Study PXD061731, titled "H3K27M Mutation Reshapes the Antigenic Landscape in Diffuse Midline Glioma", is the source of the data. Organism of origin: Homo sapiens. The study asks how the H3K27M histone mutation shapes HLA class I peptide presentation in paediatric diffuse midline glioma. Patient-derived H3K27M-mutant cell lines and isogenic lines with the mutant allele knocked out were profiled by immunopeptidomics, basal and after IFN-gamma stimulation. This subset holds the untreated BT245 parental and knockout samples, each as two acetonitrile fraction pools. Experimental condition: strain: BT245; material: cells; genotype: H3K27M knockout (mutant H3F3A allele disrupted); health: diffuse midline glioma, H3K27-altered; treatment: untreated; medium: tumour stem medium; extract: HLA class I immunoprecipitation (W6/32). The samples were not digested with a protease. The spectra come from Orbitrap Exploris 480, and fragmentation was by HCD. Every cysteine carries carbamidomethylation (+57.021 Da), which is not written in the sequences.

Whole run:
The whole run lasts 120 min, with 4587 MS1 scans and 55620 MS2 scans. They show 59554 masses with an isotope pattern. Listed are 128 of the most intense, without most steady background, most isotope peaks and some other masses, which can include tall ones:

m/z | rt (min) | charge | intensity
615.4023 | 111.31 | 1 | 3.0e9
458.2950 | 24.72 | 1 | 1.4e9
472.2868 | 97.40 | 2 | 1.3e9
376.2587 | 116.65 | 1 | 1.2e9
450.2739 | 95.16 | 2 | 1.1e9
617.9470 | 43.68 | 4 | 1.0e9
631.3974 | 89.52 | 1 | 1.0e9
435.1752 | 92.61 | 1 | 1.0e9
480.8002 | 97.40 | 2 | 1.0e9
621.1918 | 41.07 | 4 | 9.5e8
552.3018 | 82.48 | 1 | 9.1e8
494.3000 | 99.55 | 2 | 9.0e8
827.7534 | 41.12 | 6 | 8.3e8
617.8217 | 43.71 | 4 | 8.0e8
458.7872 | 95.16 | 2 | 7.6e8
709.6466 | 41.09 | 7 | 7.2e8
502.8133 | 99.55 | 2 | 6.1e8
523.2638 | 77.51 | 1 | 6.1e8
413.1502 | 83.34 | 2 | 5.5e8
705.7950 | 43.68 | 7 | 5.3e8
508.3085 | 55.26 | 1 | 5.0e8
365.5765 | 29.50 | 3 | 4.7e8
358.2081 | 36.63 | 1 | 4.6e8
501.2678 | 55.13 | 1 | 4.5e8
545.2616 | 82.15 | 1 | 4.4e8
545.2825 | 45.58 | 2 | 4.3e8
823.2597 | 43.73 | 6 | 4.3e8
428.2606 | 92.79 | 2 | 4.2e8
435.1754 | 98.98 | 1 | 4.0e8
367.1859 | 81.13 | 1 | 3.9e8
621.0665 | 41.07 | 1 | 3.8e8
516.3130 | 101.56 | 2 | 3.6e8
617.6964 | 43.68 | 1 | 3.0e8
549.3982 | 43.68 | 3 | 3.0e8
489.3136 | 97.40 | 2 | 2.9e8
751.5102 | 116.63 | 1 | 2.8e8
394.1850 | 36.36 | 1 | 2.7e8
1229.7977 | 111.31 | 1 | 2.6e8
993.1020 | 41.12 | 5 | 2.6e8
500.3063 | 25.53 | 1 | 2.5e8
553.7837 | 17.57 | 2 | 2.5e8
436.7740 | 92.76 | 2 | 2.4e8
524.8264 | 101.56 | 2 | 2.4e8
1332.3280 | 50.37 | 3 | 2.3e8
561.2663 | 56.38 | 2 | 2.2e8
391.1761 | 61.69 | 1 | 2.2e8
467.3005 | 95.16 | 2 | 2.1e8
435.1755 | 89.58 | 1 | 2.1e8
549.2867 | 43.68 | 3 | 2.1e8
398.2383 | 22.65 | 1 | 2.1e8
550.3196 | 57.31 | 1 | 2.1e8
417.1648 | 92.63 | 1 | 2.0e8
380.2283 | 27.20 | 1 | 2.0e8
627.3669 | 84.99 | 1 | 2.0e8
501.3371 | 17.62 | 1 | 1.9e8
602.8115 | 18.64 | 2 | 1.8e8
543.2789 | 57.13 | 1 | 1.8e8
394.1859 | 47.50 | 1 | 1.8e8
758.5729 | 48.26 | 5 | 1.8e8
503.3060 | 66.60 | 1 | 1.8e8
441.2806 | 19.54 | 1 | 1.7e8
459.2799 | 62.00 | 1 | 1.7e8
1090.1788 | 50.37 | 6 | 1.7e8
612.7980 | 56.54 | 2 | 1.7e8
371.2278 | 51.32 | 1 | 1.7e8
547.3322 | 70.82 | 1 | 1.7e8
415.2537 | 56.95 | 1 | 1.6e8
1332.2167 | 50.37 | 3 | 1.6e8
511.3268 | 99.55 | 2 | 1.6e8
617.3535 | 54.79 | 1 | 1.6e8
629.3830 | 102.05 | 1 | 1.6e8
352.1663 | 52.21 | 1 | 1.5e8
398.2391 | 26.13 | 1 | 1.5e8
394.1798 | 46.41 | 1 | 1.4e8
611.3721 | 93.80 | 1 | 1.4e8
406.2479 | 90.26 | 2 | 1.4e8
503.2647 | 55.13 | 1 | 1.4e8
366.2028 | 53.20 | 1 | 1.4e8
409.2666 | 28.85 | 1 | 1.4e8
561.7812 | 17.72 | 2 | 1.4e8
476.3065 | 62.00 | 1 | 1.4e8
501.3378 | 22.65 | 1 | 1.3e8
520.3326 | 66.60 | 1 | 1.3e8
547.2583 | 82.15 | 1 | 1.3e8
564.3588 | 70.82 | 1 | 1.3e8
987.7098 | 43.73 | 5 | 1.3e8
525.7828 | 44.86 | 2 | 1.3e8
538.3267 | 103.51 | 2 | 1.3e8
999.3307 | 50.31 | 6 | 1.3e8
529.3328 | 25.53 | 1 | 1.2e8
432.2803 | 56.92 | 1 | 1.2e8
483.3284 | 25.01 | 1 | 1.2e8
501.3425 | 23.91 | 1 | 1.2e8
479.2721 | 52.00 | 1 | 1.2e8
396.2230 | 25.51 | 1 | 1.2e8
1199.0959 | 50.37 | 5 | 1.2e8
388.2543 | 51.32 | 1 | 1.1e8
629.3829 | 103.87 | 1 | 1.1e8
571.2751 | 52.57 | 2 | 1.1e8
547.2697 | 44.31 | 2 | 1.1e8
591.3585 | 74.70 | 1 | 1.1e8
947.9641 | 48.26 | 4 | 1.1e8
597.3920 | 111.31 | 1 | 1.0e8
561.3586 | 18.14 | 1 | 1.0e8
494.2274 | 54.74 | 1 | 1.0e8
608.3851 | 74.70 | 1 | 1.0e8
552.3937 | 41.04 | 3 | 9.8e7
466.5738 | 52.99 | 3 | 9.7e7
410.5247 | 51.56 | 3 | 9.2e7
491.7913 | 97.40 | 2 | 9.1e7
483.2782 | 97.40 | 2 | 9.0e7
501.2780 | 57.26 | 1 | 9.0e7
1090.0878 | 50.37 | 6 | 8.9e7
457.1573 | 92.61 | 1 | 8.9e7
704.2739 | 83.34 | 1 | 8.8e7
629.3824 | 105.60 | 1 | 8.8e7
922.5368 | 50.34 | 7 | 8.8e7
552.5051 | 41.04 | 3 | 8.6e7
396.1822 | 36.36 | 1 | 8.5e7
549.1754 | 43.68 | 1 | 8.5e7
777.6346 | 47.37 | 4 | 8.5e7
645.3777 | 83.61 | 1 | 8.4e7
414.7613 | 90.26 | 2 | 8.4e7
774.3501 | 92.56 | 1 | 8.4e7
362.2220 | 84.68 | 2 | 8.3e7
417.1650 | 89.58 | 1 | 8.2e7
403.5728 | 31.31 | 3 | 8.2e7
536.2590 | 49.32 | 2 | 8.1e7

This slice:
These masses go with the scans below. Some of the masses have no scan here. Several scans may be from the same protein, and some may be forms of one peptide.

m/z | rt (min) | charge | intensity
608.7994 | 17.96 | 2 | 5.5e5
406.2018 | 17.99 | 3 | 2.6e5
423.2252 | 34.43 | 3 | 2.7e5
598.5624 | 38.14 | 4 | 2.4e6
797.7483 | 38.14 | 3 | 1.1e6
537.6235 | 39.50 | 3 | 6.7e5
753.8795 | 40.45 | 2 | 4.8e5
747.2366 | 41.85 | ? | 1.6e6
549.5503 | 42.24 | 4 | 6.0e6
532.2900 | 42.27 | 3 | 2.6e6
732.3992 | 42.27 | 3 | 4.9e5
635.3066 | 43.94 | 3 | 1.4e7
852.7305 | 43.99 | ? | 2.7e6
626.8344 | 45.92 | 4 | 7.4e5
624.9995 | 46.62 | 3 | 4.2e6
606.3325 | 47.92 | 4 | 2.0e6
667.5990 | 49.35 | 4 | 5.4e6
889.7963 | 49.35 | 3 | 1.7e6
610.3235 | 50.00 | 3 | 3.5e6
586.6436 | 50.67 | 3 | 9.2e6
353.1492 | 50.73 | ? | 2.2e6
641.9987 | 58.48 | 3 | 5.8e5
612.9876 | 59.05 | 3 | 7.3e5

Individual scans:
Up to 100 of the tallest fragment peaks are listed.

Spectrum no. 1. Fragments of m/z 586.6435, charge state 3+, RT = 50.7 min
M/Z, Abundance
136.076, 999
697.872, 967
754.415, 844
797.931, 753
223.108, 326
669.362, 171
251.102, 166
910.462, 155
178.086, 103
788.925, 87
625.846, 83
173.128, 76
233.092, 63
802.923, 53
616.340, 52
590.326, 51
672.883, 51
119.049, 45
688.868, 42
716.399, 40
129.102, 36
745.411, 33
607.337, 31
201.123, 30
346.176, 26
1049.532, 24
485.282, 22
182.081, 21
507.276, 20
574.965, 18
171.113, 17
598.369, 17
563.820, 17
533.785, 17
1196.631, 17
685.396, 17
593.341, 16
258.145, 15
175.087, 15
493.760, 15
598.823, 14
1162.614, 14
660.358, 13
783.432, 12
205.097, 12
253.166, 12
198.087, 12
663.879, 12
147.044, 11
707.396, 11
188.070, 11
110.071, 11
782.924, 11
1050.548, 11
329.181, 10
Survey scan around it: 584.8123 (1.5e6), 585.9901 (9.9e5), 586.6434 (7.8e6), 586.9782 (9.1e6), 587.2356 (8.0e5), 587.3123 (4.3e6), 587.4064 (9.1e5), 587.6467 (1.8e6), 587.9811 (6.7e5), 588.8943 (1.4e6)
First choice: YSLGSALRPSTSRSLY, 99%
Ion assignments: y1 182.081; y8 910.462; y9++ 533.785; y10++ 590.326; y11++ 625.846; y12++ 669.362; y13++ 697.872; y14++ 754.415; y15++ 797.931; b2 251.102; b13++ 688.868; b15++ 788.925; y9-NH3 1049.532; y10-NH3 1162.614; y12-H2O++ 660.358; y14-H2O++ 745.411; b2-H2O 233.092; b3-H2O 346.176; a2 223.108; int LG 171.113; int SL-CO 173.128; int SL 201.123; int SLG 258.145; int LGSA 329.181; imm(Y) 136.076

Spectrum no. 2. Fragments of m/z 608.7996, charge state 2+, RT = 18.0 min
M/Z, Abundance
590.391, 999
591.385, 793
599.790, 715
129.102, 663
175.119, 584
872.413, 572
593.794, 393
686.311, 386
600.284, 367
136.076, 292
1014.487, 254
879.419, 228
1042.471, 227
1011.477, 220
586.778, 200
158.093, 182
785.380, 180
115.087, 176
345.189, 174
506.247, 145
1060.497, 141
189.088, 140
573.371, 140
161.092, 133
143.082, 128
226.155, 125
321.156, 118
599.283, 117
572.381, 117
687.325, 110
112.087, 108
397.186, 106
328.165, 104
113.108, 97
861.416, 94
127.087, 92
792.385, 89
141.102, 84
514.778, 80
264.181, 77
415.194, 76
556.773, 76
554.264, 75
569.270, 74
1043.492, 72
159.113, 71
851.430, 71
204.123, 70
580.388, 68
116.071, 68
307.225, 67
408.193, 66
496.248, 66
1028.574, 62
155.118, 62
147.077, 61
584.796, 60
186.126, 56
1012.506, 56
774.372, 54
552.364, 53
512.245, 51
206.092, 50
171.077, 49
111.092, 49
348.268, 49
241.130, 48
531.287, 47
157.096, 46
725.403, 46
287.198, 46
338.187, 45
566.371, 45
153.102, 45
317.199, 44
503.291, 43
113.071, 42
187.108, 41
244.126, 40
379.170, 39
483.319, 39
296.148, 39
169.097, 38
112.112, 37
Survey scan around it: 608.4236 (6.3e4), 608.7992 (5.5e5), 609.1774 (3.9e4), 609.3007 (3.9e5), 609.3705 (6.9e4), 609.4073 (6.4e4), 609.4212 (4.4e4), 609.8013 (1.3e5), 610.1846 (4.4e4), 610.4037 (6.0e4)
First choice: STRSVSSSSYR, 99%
Ion assignments: y1 175.119; y2 338.187; y4 512.245; y5 599.283; y6 686.311; y7 785.380; y8 872.413; b2 189.088; b3 345.189; b5 531.287; b8 792.385; b9 879.419; b10 1042.471; y1-NH3 158.093; y2-NH3 321.156; y3-NH3 408.193; y9-NH3 1011.477; y9-NH3++ 506.247; y10-NH3++ 556.773; b2-H2O 171.077; b3-NH3 328.165; b4-NH3 415.194; b8-H2O 774.372; b9-H2O 861.416; a2 161.092; a5 503.291; a10 1014.487; parent-H2O++ 599.790; parent-NH3++ 600.284; int SV-CO 159.113; int SV-H2O 169.097; int SV 187.108; imm(R-NH3) 112.087; imm(Y) 136.076

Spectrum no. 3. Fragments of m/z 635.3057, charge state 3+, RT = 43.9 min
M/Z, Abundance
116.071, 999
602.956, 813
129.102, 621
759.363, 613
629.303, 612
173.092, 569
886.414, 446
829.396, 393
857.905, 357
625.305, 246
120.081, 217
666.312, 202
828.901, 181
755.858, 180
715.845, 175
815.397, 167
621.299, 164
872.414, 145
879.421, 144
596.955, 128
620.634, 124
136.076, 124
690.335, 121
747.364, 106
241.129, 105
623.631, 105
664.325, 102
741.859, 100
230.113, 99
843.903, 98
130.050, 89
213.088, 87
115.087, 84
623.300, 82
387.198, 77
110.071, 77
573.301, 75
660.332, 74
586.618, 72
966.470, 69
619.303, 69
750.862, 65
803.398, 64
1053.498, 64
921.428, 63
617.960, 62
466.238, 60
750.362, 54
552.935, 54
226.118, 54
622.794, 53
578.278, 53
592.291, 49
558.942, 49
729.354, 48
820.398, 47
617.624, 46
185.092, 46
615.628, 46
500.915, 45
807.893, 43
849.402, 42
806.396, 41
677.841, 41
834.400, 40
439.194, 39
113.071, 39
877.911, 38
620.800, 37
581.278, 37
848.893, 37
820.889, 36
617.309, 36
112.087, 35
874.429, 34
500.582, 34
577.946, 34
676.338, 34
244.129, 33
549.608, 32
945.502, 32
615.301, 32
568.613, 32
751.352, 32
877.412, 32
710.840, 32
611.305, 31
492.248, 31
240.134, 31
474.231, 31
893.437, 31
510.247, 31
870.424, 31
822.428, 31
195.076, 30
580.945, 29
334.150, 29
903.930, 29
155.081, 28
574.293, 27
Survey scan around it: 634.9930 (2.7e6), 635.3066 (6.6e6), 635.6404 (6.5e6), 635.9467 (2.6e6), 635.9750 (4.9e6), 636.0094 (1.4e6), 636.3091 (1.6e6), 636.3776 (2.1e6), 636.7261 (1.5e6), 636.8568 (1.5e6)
First choice: (+42.01)-STRSVSSSSYRRMFGGP, 99%
Ion assignments: y1 116.071; y2 173.092; y3 230.113; y6 664.325; y8++ 492.248; y11++ 622.794; y12++ 666.312; y13++ 715.845; y14++ 759.363; y16+++ 592.291; b1 130.050; b3 387.198; b4 474.231; b5 573.301; b6 660.332; b7 747.364; b8 834.400; b9 921.428; b11++ 620.800; y2-H2O 155.081; y7-NH3 803.398; y8-NH3 966.470; y9-NH3 1053.498; y14-H2O++ 750.362; y16-NH3++ 879.421; b2-H2O 213.088; b7-H2O 729.354; b12-NH3++ 690.335; b13-NH3++ 755.858; b14-H2O++ 828.901; b14-NH3++ 829.396; b15-NH3++ 857.905; b16-NH3++ 886.414; a8 806.396; a9 893.437; parent-H2O+++ 629.303; imm(R-NH3) 112.087; imm(F) 120.081; imm(Y) 136.076; y11++ iso1 623.300; y14-H2O++ iso1 750.862

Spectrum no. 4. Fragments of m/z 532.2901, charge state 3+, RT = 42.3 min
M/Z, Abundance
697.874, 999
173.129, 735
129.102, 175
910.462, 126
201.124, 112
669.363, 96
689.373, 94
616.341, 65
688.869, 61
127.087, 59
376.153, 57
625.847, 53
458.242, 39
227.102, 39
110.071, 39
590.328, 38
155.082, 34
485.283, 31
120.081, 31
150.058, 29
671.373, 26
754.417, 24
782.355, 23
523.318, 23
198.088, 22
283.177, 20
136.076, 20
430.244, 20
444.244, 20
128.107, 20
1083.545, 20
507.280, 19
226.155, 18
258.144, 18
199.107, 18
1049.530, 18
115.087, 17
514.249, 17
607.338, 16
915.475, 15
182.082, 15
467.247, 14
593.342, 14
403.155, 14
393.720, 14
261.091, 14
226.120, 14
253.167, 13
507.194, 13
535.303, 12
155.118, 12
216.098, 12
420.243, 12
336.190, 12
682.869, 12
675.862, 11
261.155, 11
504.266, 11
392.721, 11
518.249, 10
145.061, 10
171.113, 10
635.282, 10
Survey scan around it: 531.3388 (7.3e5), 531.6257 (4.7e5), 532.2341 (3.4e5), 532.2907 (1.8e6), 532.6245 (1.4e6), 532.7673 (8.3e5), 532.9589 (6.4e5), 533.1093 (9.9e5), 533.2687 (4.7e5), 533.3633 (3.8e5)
Compared with scan 1, the neutral mass is about 163.06 Da lighter. Recurring here: that scan's y1, y8, y10++, y11++, y12++, y13++ and y14++. Moved by the same mass, divided by the ion's charge: scan 1's b13++ to 607.338 (b12++ here).
First choice: SLGSALRPSTSRSLY, 99%
Ion assignments: y1 182.082; y8 910.462; y10++ 590.328; y11++ 625.847; y12++ 669.363; y13++ 697.874; y14++ 754.417; b2 201.124; b3 258.144; b12++ 607.338; y9-NH3 1049.530; y13-H2O++ 688.869; a2 173.129; int GS 145.061; int LG 171.113; int GSA-H2O 198.088; int GSA 216.098; imm(Y) 136.076; y13-H2O++ iso1 689.373

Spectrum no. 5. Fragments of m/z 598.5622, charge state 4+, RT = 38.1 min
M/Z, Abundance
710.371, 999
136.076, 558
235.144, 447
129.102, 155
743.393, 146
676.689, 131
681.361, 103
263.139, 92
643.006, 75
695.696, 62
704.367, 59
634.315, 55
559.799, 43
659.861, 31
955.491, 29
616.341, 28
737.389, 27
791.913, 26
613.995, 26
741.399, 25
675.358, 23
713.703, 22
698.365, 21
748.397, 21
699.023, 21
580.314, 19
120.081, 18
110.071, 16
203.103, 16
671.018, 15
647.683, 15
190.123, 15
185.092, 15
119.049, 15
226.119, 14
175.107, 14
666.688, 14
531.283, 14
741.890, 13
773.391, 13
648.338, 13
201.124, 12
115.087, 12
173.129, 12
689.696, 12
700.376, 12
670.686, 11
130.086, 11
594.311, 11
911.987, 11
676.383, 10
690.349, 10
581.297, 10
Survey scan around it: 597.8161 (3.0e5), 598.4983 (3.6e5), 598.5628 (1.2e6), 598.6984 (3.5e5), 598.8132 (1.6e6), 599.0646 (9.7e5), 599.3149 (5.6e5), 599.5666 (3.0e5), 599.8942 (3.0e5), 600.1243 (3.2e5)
First choice: YVTTSTRTYSLGSALRPSTSRS, 99%
Ion assignments: y6 634.315; y11++ 559.799; y12++ 616.341; y13++ 659.861; y15++ 791.913; y16+++ 580.314; y17+++ 613.995; y18+++ 643.006; y19+++ 676.689; y20+++ 710.371; y21+++ 743.393; b2 263.139; y7-NH3 773.391; y18-NH3++ 955.491; a2 235.144; parent-NH3++++ 594.311; int VT-CO 173.129; int TT-CO 175.107; int PS 185.092; int VT 201.124; int TT 203.103; imm(Y) 136.076

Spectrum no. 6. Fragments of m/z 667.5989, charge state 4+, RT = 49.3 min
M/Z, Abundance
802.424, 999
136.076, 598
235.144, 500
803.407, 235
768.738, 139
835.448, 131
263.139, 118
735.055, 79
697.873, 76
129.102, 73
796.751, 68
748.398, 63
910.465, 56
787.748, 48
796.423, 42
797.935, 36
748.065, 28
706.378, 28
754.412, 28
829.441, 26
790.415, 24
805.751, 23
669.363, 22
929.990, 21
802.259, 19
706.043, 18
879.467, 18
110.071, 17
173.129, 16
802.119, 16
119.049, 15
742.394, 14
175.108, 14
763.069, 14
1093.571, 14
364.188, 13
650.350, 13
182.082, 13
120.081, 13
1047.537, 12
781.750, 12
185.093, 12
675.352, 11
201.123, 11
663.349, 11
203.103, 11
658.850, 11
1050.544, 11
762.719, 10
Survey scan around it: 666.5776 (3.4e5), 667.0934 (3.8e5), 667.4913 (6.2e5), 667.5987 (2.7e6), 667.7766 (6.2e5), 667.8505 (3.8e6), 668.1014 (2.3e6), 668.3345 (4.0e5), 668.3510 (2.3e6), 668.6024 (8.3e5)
Against scan 5, the neutral mass is about 276.15 Da heavier. Shared peaks include that scan's b2. Shifted by that mass, divided by the ion's charge: that scan's y11++ to 697.873 (y13++ here), y12++ to 754.412 (y14++ here), y13++ to 797.935 (y15++ here), y15++ to 929.990 (y17++ here), y17+++ to 706.043 (y19+++ here).
First choice: YVTTSTRTYSLGSALRPSTSRSLY, 99%
Ion assignments: y1 182.082; y12++ 669.363; y13++ 697.873; y14++ 754.412; y15++ 797.935; y17++ 929.990; y19+++ 706.043; y20+++ 735.055; y21+++ 768.738; y22+++ 802.424; y23+++ 835.448; b2 263.139; b3 364.188; b8 910.465; b16++ 879.467; b23+++ 829.441; y20-NH3++ 1093.571; a2 235.144; parent-NH3++++ 663.349; int VT-CO 173.129; int TT-CO 175.108; int PS 185.093; int VT 201.123; int TT 203.103; imm(Y) 136.076; y19+++ iso1 706.378

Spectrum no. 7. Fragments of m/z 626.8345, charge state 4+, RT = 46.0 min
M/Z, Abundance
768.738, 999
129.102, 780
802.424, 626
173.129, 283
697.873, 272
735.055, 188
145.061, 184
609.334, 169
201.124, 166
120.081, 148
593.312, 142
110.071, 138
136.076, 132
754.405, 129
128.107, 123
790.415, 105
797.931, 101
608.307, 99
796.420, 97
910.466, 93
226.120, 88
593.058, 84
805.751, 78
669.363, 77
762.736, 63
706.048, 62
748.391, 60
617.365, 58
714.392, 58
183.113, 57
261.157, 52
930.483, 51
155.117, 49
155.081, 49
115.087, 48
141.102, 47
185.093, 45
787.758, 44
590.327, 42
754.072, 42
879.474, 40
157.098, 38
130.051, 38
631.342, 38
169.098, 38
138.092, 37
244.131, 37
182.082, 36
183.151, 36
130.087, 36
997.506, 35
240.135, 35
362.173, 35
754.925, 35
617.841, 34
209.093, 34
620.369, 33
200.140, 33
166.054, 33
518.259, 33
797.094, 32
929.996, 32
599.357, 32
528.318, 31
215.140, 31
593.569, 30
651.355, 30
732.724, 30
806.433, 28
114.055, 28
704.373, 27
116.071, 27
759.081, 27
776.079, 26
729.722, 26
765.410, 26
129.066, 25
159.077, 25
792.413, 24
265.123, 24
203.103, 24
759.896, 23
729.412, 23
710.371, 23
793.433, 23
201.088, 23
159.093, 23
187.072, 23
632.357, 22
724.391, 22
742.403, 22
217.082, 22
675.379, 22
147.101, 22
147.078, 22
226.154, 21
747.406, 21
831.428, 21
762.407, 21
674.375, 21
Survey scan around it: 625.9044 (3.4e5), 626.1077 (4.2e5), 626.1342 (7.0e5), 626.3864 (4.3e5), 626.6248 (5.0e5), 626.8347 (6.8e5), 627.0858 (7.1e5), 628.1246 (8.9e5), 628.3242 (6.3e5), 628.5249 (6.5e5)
Relative to scan 6, the neutral mass is about 163.06 Da lighter. Recurring here: scan 6's y12++, y13++, y14++, y17++, y19+++, y20+++, y21+++ and y22+++. Shifted by that mass, divided by the ion's charge: that scan's b3 to 201.124 (b2 here), b8 to 747.406 (b7 here), b16++ to 797.931 (b15++ here).
First choice: VTTSTRTYSLGSALRPSTSRSLY, 99%
Ion assignments: y1 182.082; y10++ 590.327; y12++ 669.363; y13++ 697.873; y14++ 754.405; y16++ 879.474; y17++ 929.996; y19+++ 706.048; y20+++ 735.055; y21+++ 768.738; y22+++ 802.424; b2 201.124; b7 747.406; b8 910.466; b9 997.506; b15++ 797.931; y5-NH3 608.307; b2-H2O 183.113; a2 173.129; int GS 145.061; int PS-CO 157.098; int SA 159.077; int PS 185.093; int TT 203.103; imm(Y) 136.076

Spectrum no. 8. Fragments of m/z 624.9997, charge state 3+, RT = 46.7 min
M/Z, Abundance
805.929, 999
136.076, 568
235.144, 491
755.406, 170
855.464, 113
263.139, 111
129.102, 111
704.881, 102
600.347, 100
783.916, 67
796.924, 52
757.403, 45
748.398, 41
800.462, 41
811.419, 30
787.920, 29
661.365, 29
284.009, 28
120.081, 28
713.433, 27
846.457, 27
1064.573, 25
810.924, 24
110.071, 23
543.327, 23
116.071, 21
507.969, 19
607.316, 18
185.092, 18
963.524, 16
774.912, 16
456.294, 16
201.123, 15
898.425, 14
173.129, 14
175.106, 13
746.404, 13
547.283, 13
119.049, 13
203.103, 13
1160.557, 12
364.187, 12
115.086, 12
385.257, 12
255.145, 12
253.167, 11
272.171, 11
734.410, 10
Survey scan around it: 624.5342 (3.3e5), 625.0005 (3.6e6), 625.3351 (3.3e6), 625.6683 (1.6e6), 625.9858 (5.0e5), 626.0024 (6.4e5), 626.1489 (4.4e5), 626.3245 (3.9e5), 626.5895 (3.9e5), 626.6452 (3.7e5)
First choice: YVTTSTRTYSLGSALRP, 99%
Ion assignments: y1 116.071; y2 272.171; y3 385.257; y4 456.294; y5 543.327; y6 600.347; y7 713.433; y8 800.462; y9 963.524; y10 1064.573; y12++ 661.365; y13++ 704.881; y14++ 755.406; y15++ 805.929; y16++ 855.464; b2 263.139; b3 364.187; b10 1160.557; y2-NH3 255.145; y14-H2O++ 746.404; y15-H2O++ 796.924; y16-H2O++ 846.457; a2 235.144; int VT-CO 173.129; int TT-CO 175.106; int TT-H2O 185.092; int VT 201.123; int TT 203.103; imm(Y) 136.076

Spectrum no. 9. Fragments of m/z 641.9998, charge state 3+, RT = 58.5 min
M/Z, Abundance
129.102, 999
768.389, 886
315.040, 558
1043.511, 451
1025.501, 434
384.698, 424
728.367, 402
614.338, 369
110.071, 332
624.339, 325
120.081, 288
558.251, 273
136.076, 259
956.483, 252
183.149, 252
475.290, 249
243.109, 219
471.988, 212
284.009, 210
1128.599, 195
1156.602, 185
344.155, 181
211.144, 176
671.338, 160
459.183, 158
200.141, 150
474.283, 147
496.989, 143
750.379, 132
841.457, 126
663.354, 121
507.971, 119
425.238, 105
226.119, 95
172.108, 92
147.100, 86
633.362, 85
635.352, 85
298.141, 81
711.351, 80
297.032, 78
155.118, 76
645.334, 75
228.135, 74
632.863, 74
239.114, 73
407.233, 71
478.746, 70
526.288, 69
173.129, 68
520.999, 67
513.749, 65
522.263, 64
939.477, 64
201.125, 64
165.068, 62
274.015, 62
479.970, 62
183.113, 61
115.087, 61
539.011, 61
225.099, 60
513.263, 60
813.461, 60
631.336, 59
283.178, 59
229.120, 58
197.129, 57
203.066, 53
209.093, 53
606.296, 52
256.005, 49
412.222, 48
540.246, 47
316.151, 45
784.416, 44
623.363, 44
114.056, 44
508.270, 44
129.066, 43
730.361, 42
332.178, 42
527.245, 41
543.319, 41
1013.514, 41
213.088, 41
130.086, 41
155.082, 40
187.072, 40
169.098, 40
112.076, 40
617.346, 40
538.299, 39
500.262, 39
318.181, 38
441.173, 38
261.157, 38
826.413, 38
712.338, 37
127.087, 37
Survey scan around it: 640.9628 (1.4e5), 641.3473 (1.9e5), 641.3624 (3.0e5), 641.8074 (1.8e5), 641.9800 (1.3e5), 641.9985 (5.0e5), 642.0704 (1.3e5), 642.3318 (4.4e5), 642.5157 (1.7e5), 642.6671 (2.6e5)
First choice: NLRETNLDSLPLVDTHS, 99%
Ion assignments: y2 243.109; y3 344.155; y4 459.183; y5 558.251; y6 671.338; y7 768.389; y7++ 384.698; b2 228.135; b5 614.338; b6 728.367; b7 841.457; b8 956.483; b8++ 478.746; b9 1043.511; b9++ 522.263; b10 1156.602; y2-H2O 225.099; y4-H2O 441.173; y5-H2O 540.246; y7-H2O 750.379; b6-NH3 711.351; b7-H2O++ 412.222; b9-H2O 1025.501; b9-H2O++ 513.263; b9-NH3++ 513.749; a2 200.141; a7 813.461; a10 1128.599; int SL-CO 173.129; int SL-H2O 183.113; int LP-CO 183.149; int SL 201.125; int DS 203.066; int LP 211.144; int LD 229.120; int TH 239.114; int LDS-H2O 298.141; int LDS 316.151; int PLVD 425.238; int PLVDT 526.288; imm(H) 110.071

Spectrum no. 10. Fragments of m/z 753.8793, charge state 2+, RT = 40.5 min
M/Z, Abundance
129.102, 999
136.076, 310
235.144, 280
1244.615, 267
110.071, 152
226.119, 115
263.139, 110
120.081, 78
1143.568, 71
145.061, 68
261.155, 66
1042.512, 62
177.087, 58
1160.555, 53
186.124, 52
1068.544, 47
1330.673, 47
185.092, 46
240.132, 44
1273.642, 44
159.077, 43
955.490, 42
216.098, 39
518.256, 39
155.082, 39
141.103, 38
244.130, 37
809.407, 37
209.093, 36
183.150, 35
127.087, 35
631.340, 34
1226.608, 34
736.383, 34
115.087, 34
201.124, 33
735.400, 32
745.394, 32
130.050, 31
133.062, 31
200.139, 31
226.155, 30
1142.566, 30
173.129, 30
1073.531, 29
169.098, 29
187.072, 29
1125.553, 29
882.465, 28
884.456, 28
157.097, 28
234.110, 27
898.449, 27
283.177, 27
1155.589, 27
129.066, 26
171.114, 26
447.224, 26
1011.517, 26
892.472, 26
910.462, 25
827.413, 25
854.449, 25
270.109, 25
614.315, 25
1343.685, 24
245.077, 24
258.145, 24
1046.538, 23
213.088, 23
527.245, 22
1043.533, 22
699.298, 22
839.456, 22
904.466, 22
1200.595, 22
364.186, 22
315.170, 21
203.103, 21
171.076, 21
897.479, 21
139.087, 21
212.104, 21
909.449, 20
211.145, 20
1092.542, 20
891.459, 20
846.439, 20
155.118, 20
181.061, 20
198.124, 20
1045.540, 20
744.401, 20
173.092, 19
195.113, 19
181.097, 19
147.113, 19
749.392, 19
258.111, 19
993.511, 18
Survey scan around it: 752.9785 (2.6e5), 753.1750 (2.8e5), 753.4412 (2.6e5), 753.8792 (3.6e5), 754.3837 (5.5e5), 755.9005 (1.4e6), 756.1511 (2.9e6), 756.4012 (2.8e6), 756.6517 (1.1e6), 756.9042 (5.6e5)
Compared with scan 8, the neutral mass is about 366.23 Da lighter. Recurring here: scan 8's b2, b3 and b10. Shifted by that mass: that scan's y6 to 234.110 (y3 here).
First choice: YVTTSTRTYSLGSA, 99%
Ion assignments: y2 177.087; y3 234.110; y8 854.449; y9 955.490; y10 1042.512; y11 1143.568; y12 1244.615; y13 1343.685; b2 263.139; b3 364.186; b7 809.407; b8 910.462; b9 1073.531; b10 1160.555; b11 1273.642; b12 1330.673; y2-H2O 159.077; y3-H2O 216.098; y11-H2O 1125.553; y12-H2O 1226.608; b4-H2O 447.224; b10-H2O 1142.566; a2 235.144; a8 882.465; a9 1045.540; int SLG-H2O 240.132; int SLG 258.145; imm(Y) 136.076; a9 iso1 1046.538

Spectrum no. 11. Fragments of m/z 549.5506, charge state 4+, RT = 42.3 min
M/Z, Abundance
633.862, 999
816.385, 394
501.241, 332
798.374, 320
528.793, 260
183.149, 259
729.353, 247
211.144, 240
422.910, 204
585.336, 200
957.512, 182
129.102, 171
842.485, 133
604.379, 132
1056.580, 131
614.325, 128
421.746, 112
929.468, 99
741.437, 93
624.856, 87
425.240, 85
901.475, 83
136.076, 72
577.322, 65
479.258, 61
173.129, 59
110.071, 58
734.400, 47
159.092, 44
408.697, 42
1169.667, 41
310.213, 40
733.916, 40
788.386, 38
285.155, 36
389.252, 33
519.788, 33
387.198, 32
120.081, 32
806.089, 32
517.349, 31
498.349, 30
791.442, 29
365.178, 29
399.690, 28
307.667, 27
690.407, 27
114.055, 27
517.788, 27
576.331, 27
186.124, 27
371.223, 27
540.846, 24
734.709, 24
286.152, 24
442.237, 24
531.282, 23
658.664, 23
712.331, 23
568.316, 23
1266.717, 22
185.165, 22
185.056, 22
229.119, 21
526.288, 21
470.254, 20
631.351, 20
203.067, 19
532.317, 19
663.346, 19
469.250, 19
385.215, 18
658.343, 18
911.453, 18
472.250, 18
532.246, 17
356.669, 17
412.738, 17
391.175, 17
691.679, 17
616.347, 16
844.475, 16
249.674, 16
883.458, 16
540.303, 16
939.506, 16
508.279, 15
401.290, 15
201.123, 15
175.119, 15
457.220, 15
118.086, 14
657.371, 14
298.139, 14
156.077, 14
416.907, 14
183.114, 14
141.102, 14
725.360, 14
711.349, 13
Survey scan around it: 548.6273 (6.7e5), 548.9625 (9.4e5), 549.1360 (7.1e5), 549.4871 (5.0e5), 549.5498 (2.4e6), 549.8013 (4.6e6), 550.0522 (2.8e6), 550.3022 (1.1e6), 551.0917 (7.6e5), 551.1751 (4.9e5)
First choice: RETNLDSLPLVDTHSKRTL, 99%
Ion assignments: y3 389.252; y4 517.349; y5 604.379; y6 741.437; y6++ 371.223; y7 842.485; y7++ 421.746; y8 957.512; y8++ 479.258; y9 1056.580; y9++ 528.793; y10 1169.667; y10++ 585.336; y11 1266.717; y11++ 633.862; y11+++ 422.910; y12++ 690.407; y13++ 733.916; y14++ 791.442; b2 286.152; b3 387.198; b4 501.241; b5 614.325; b5++ 307.667; b6 729.353; b6++ 365.178; b7 816.385; b7++ 408.697; b8 929.468; y3-H2O++ 186.124; y7-H2O++ 412.738; y8-H2O 939.506; y8-H2O++ 470.254; y9-H2O++ 519.788; y10-H2O++ 576.331; y11-H2O++ 624.856; b6-H2O 711.349; b6-NH3 712.331; b6-NH3++ 356.669; b7-H2O 798.374; b7-H2O++ 399.690; b8-H2O 911.453; a7 788.386; a8 901.475; int SL-CO 173.129; int SL-H2O 183.114; int LP-CO 183.149; int DS-H2O 185.056; int SL 201.123; int DS 203.067; int LP 211.144; int LD 229.119; int PLV 310.213; int PLVD 425.240; int PLVDT 526.288; int PLVDTH 663.346; imm(H) 110.071

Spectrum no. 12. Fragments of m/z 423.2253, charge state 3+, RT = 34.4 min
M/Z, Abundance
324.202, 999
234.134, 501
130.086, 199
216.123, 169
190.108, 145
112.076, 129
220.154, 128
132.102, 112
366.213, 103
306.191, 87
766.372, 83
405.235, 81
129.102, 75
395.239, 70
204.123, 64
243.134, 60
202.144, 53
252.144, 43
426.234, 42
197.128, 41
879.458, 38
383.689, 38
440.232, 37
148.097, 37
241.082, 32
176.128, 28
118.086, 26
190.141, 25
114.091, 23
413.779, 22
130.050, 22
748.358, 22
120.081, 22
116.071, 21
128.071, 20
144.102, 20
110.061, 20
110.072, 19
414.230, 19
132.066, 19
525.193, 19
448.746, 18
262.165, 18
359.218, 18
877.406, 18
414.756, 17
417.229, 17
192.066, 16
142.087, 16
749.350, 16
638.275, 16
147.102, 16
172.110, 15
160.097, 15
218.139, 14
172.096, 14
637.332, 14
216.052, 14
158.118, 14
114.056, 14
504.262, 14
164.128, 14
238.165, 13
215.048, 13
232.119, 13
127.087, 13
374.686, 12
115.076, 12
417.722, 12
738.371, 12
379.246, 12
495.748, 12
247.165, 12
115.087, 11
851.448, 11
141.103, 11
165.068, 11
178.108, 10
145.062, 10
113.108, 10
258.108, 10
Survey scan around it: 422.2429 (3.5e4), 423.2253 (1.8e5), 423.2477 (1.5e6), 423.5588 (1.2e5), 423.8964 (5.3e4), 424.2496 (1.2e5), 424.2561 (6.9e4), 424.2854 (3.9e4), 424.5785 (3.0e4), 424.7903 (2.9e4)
First choice: KLHEEEIQEL, 90%
Ion assignments: y1 132.102; b3 379.246; b5 637.332; b6 766.372; b6++ 383.689; b7 879.458; b7++ 440.232; b8++ 504.262; y1-H2O 114.091; y2-H2O 243.134; b6-H2O 748.358; b6-NH3 749.350; b6-H2O++ 374.686; b8-NH3++ 495.748; imm(H) 110.072

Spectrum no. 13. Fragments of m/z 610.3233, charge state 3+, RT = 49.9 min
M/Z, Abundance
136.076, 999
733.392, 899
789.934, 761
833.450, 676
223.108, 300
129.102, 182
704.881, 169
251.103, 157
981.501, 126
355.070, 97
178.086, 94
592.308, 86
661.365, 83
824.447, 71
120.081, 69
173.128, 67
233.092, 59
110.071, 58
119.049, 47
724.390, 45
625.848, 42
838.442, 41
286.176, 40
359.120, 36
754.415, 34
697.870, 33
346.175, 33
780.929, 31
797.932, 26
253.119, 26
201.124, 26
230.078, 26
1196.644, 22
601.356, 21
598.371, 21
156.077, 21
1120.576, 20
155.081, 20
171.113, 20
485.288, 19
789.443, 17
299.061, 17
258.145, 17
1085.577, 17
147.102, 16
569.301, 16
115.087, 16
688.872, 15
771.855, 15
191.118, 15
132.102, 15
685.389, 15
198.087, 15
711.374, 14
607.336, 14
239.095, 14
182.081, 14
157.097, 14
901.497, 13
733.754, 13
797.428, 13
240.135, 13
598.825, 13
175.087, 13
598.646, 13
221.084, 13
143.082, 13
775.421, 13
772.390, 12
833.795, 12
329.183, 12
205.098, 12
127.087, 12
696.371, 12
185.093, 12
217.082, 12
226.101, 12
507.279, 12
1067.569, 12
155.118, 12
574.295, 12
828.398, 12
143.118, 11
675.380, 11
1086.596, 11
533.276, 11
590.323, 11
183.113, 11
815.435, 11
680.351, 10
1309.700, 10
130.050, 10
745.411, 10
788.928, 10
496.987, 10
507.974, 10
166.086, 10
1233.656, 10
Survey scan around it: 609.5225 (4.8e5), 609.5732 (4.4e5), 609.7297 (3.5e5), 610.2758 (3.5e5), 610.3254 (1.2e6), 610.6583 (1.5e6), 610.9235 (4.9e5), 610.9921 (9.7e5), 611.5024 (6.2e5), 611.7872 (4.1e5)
Compared with scan 1, the neutral mass is about 71.04 Da heavier. Recurring here: that scan's b2, b13++ and b15++. Shifted by that mass, divided by the ion's charge: that scan's y1 to 253.119 (y2 here), y8 to 981.501 (y9 here), y9++ to 569.301 (y10++ here), y10++ to 625.848 (y11++ here), y11++ to 661.365 (y12++ here).
First choice: YSLGSALRPSTSRSLYA, 99%
Ion assignments: y2 253.119; y6 696.371; y9 981.501; y10++ 569.301; y11++ 625.848; y12++ 661.365; y13++ 704.881; y14++ 733.392; y15++ 789.934; y16++ 833.450; b2 251.103; b13++ 688.872; b15++ 788.928; y5-NH3 592.308; y10-NH3 1120.576; y11-NH3 1233.656; y14-H2O++ 724.390; y15-H2O++ 780.929; y16-H2O++ 824.447; b2-H2O 233.092; b3-H2O 346.175; b13-NH3++ 680.351; a2 223.108; int LG-CO 143.118; int PS-CO 157.097; int LG 171.113; int SL-CO 173.128; int SL-H2O 183.113; int PS 185.093; int SL 201.124; int SLG-H2O 240.135; int SLG 258.145; int LGSA 329.183; imm(Y) 136.076

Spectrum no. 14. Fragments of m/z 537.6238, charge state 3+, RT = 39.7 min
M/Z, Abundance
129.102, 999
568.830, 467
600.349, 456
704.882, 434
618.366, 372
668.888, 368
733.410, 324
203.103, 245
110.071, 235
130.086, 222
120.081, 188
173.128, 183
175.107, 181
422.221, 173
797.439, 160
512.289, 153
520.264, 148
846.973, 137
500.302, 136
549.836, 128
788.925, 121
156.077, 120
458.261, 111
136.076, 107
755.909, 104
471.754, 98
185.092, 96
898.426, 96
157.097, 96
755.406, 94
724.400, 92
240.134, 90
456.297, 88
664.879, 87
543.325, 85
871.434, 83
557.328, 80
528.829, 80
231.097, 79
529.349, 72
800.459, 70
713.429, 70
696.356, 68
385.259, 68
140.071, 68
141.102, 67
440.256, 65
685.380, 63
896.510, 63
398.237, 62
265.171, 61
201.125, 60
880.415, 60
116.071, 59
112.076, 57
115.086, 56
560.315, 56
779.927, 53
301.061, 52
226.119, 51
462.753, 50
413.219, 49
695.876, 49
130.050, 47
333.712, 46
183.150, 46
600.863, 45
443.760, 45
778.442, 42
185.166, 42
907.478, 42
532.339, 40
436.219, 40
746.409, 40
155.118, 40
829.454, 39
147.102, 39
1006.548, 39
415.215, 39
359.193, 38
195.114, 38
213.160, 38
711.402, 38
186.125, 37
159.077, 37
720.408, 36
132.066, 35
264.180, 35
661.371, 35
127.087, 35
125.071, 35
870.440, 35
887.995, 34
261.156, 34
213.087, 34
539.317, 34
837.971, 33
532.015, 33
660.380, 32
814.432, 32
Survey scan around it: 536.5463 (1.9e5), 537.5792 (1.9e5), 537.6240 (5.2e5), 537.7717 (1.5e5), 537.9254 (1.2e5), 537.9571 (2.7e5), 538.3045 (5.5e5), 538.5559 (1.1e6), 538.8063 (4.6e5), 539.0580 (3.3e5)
Relative to scan 8, this peptide measures about 262.13 Da lighter. Shared peaks include that scan's y4, y5, y6, y7, y8, y12++, y13++ and y14++. Shifted by that mass: scan 8's b10 to 898.426 (b8 here).
First choice: TTSTRTYSLGSALRP, 99%
Ion assignments: y1 116.071; y3 385.259; y4 456.297; y5 543.325; y6 600.349; y7 713.429; y8 800.459; y12++ 661.371; y13++ 704.882; y14++ 755.406; b2 203.103; b8 898.426; y13-H2O++ 695.876; y14-H2O++ 746.409; b2-H2O 185.092; b8-H2O 880.415; a2 175.107; imm(Y) 136.076; y14++ iso1 755.909
Probably co-isolated: TEKVVQETVLVEERRVVH/4 at m/z 538.30, with y1 156.077; b2 231.097; b3 359.193; b4 458.261; b5 557.328; b7 814.432

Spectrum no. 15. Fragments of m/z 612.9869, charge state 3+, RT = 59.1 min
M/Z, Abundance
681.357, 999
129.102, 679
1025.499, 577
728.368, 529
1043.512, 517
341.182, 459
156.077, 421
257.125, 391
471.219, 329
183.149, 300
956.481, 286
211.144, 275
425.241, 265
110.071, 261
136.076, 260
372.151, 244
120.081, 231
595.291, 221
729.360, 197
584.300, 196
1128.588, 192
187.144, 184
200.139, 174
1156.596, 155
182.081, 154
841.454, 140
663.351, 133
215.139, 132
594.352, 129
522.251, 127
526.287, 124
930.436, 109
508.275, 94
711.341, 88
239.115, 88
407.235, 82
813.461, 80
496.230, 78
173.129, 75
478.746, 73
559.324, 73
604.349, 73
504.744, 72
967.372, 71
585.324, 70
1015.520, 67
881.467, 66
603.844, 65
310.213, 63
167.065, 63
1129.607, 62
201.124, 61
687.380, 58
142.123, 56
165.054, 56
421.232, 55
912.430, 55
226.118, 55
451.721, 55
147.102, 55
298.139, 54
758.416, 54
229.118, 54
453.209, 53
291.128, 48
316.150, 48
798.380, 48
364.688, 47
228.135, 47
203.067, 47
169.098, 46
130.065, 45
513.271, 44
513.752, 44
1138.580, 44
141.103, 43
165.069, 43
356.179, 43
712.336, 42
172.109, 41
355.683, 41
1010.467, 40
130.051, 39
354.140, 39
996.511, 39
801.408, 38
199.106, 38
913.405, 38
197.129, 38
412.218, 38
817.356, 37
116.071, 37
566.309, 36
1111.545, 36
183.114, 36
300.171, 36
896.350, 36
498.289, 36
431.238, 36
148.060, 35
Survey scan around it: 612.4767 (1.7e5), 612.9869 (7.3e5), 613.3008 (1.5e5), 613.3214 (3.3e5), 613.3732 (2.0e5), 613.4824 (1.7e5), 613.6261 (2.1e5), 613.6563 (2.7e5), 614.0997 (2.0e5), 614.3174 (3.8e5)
Against scan 9, the neutral mass is about 87.04 Da lighter. Recurring here: that scan's b2, b6, b7, b8, b8++, b9 and b10. Shifted by that mass: scan 9's y3 to 257.125 (y2 here), y4 to 372.151 (y3 here), y5 to 471.219 (y4 here), y6 to 584.300 (y5 here), y7 to 681.357 (y6 here).
First choice: NLRETNLDSLPLVDTH, 99%
Ion assignments: y1 156.077; y2 257.125; y3 372.151; y4 471.219; y5 584.300; y6 681.357; y6++ 341.182; y8 881.467; b2 228.135; b6 728.368; b6++ 364.688; b7 841.454; b7++ 421.232; b8 956.481; b8++ 478.746; b9 1043.512; b10 1156.596; y2-H2O 239.115; y3-H2O 354.140; y4-H2O 453.209; y6-H2O 663.351; b6-NH3 711.341; b6-H2O++ 355.683; b9-H2O 1025.499; b9-NH3++ 513.752; b10-H2O 1138.580; a2 200.139; a7 813.461; a9 1015.520; int SL-CO 173.129; int SL-H2O 183.114; int LP-CO 183.149; int SL 201.124; int DS 203.067; int LP 211.144; int LD 229.118; int LDS-H2O 298.139; int PLV 310.213; int LDS 316.150; int PLVD 425.241; int PLVDT 526.287; imm(H) 110.071

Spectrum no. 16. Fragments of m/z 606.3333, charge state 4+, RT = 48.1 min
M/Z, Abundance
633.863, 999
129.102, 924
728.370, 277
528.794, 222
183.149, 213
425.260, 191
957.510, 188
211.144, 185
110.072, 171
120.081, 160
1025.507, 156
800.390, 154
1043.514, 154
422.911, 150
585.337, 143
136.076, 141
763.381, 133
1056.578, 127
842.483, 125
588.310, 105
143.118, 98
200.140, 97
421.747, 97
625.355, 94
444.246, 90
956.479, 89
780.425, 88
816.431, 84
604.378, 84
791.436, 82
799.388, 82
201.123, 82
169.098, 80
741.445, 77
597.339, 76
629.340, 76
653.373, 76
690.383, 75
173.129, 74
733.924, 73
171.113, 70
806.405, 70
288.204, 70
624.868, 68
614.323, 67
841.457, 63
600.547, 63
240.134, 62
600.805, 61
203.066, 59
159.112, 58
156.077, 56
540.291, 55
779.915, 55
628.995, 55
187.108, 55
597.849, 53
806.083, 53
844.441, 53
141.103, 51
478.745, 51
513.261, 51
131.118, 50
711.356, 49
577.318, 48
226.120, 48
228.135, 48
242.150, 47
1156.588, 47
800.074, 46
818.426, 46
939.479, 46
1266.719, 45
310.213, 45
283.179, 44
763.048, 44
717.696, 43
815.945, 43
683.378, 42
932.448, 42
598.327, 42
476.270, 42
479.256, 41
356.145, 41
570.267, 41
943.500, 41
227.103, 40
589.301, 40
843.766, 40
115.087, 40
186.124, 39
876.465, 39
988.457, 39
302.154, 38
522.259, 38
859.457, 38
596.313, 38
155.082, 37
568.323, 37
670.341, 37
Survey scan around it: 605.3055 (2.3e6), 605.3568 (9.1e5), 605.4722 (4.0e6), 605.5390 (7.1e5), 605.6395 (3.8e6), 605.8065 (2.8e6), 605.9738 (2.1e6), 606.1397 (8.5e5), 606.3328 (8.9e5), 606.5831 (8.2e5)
Compared with scan 11, this peptide measures about 227.13 Da heavier. The peaks in common include scan 11's y9, y9++, y10++, y11, y11++, y11+++, y13++ and y14++. Moved by the same mass, divided by the ion's charge: that scan's b3 to 614.323 (b5 here), b4 to 728.370 (b6 here), b5 to 841.457 (b7 here), b6 to 956.479 (b8 here), b6++ to 478.745 (b8++ here).
First choice: NLRETNLDSLPLVDTHSKRTL, 99%
Ion assignments: y5 604.378; y6 741.445; y7 842.483; y7++ 421.747; y8 957.510; y8++ 479.256; y9 1056.578; y9++ 528.794; y10++ 585.337; y11 1266.719; y11++ 633.863; y11+++ 422.911; y13++ 733.924; y14++ 791.436; b2 228.135; b5 614.323; b6 728.370; b7 841.457; b8 956.479; b8++ 478.745; b9 1043.514; b9++ 522.259; b10 1156.588; y3-H2O++ 186.124; y11-NH3++ 625.355; b5-H2O 596.313; b9-H2O 1025.507; b9-H2O++ 513.261; a2 200.140; int SL-CO 173.129; int LP-CO 183.149; int SL 201.123; int DS 203.066; int LP 211.144; int PLV 310.213; imm(H) 110.072

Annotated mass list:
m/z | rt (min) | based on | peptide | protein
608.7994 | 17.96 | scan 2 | STRSVSSSSYR | VIM
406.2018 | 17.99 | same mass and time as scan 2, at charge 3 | STRSVSSSSYR | VIM
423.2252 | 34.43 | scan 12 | KLHEEEIQEL | VIM
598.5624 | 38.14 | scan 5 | YVTTSTRTYSLGSALRPSTSRS | VIM
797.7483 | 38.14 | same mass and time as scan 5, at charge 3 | YVTTSTRTYSLGSALRPSTSRS | VIM
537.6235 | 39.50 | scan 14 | TTSTRTYSLGSALRP | VIM
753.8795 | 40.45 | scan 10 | YVTTSTRTYSLGSA | VIM
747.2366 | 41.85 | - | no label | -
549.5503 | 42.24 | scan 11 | RETNLDSLPLVDTHSKRTL | VIM
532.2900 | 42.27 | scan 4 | SLGSALRPSTSRSLY | VIM
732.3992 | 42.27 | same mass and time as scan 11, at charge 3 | RETNLDSLPLVDTHSKRTL | VIM
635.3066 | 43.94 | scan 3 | (+42.01)-STRSVSSSSYRRMFGGP | VIM
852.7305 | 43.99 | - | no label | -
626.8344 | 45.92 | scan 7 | VTTSTRTYSLGSALRPSTSRSLY | VIM
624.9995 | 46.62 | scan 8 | YVTTSTRTYSLGSALRP | VIM
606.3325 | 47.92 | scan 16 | NLRETNLDSLPLVDTHSKRTL | VIM
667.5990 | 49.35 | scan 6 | YVTTSTRTYSLGSALRPSTSRSLY | VIM
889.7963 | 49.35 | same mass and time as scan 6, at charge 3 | YVTTSTRTYSLGSALRPSTSRSLY | VIM
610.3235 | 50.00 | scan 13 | YSLGSALRPSTSRSLYA | VIM
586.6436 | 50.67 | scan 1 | YSLGSALRPSTSRSLY | VIM
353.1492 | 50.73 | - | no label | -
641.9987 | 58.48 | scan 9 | NLRETNLDSLPLVDTHS | VIM
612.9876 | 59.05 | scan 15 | NLRETNLDSLPLVDTH | VIM

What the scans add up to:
- Scans 1, 2, 3, 4, 5, 6, 7, 8, 9, 10, 11, 12, 13, 14, 15 and 16: 16 peptides of Vimentin (VIM, P08670). These scans cover residues 2-18, 30-54, 236-245 and 422-442 of its 466 residues.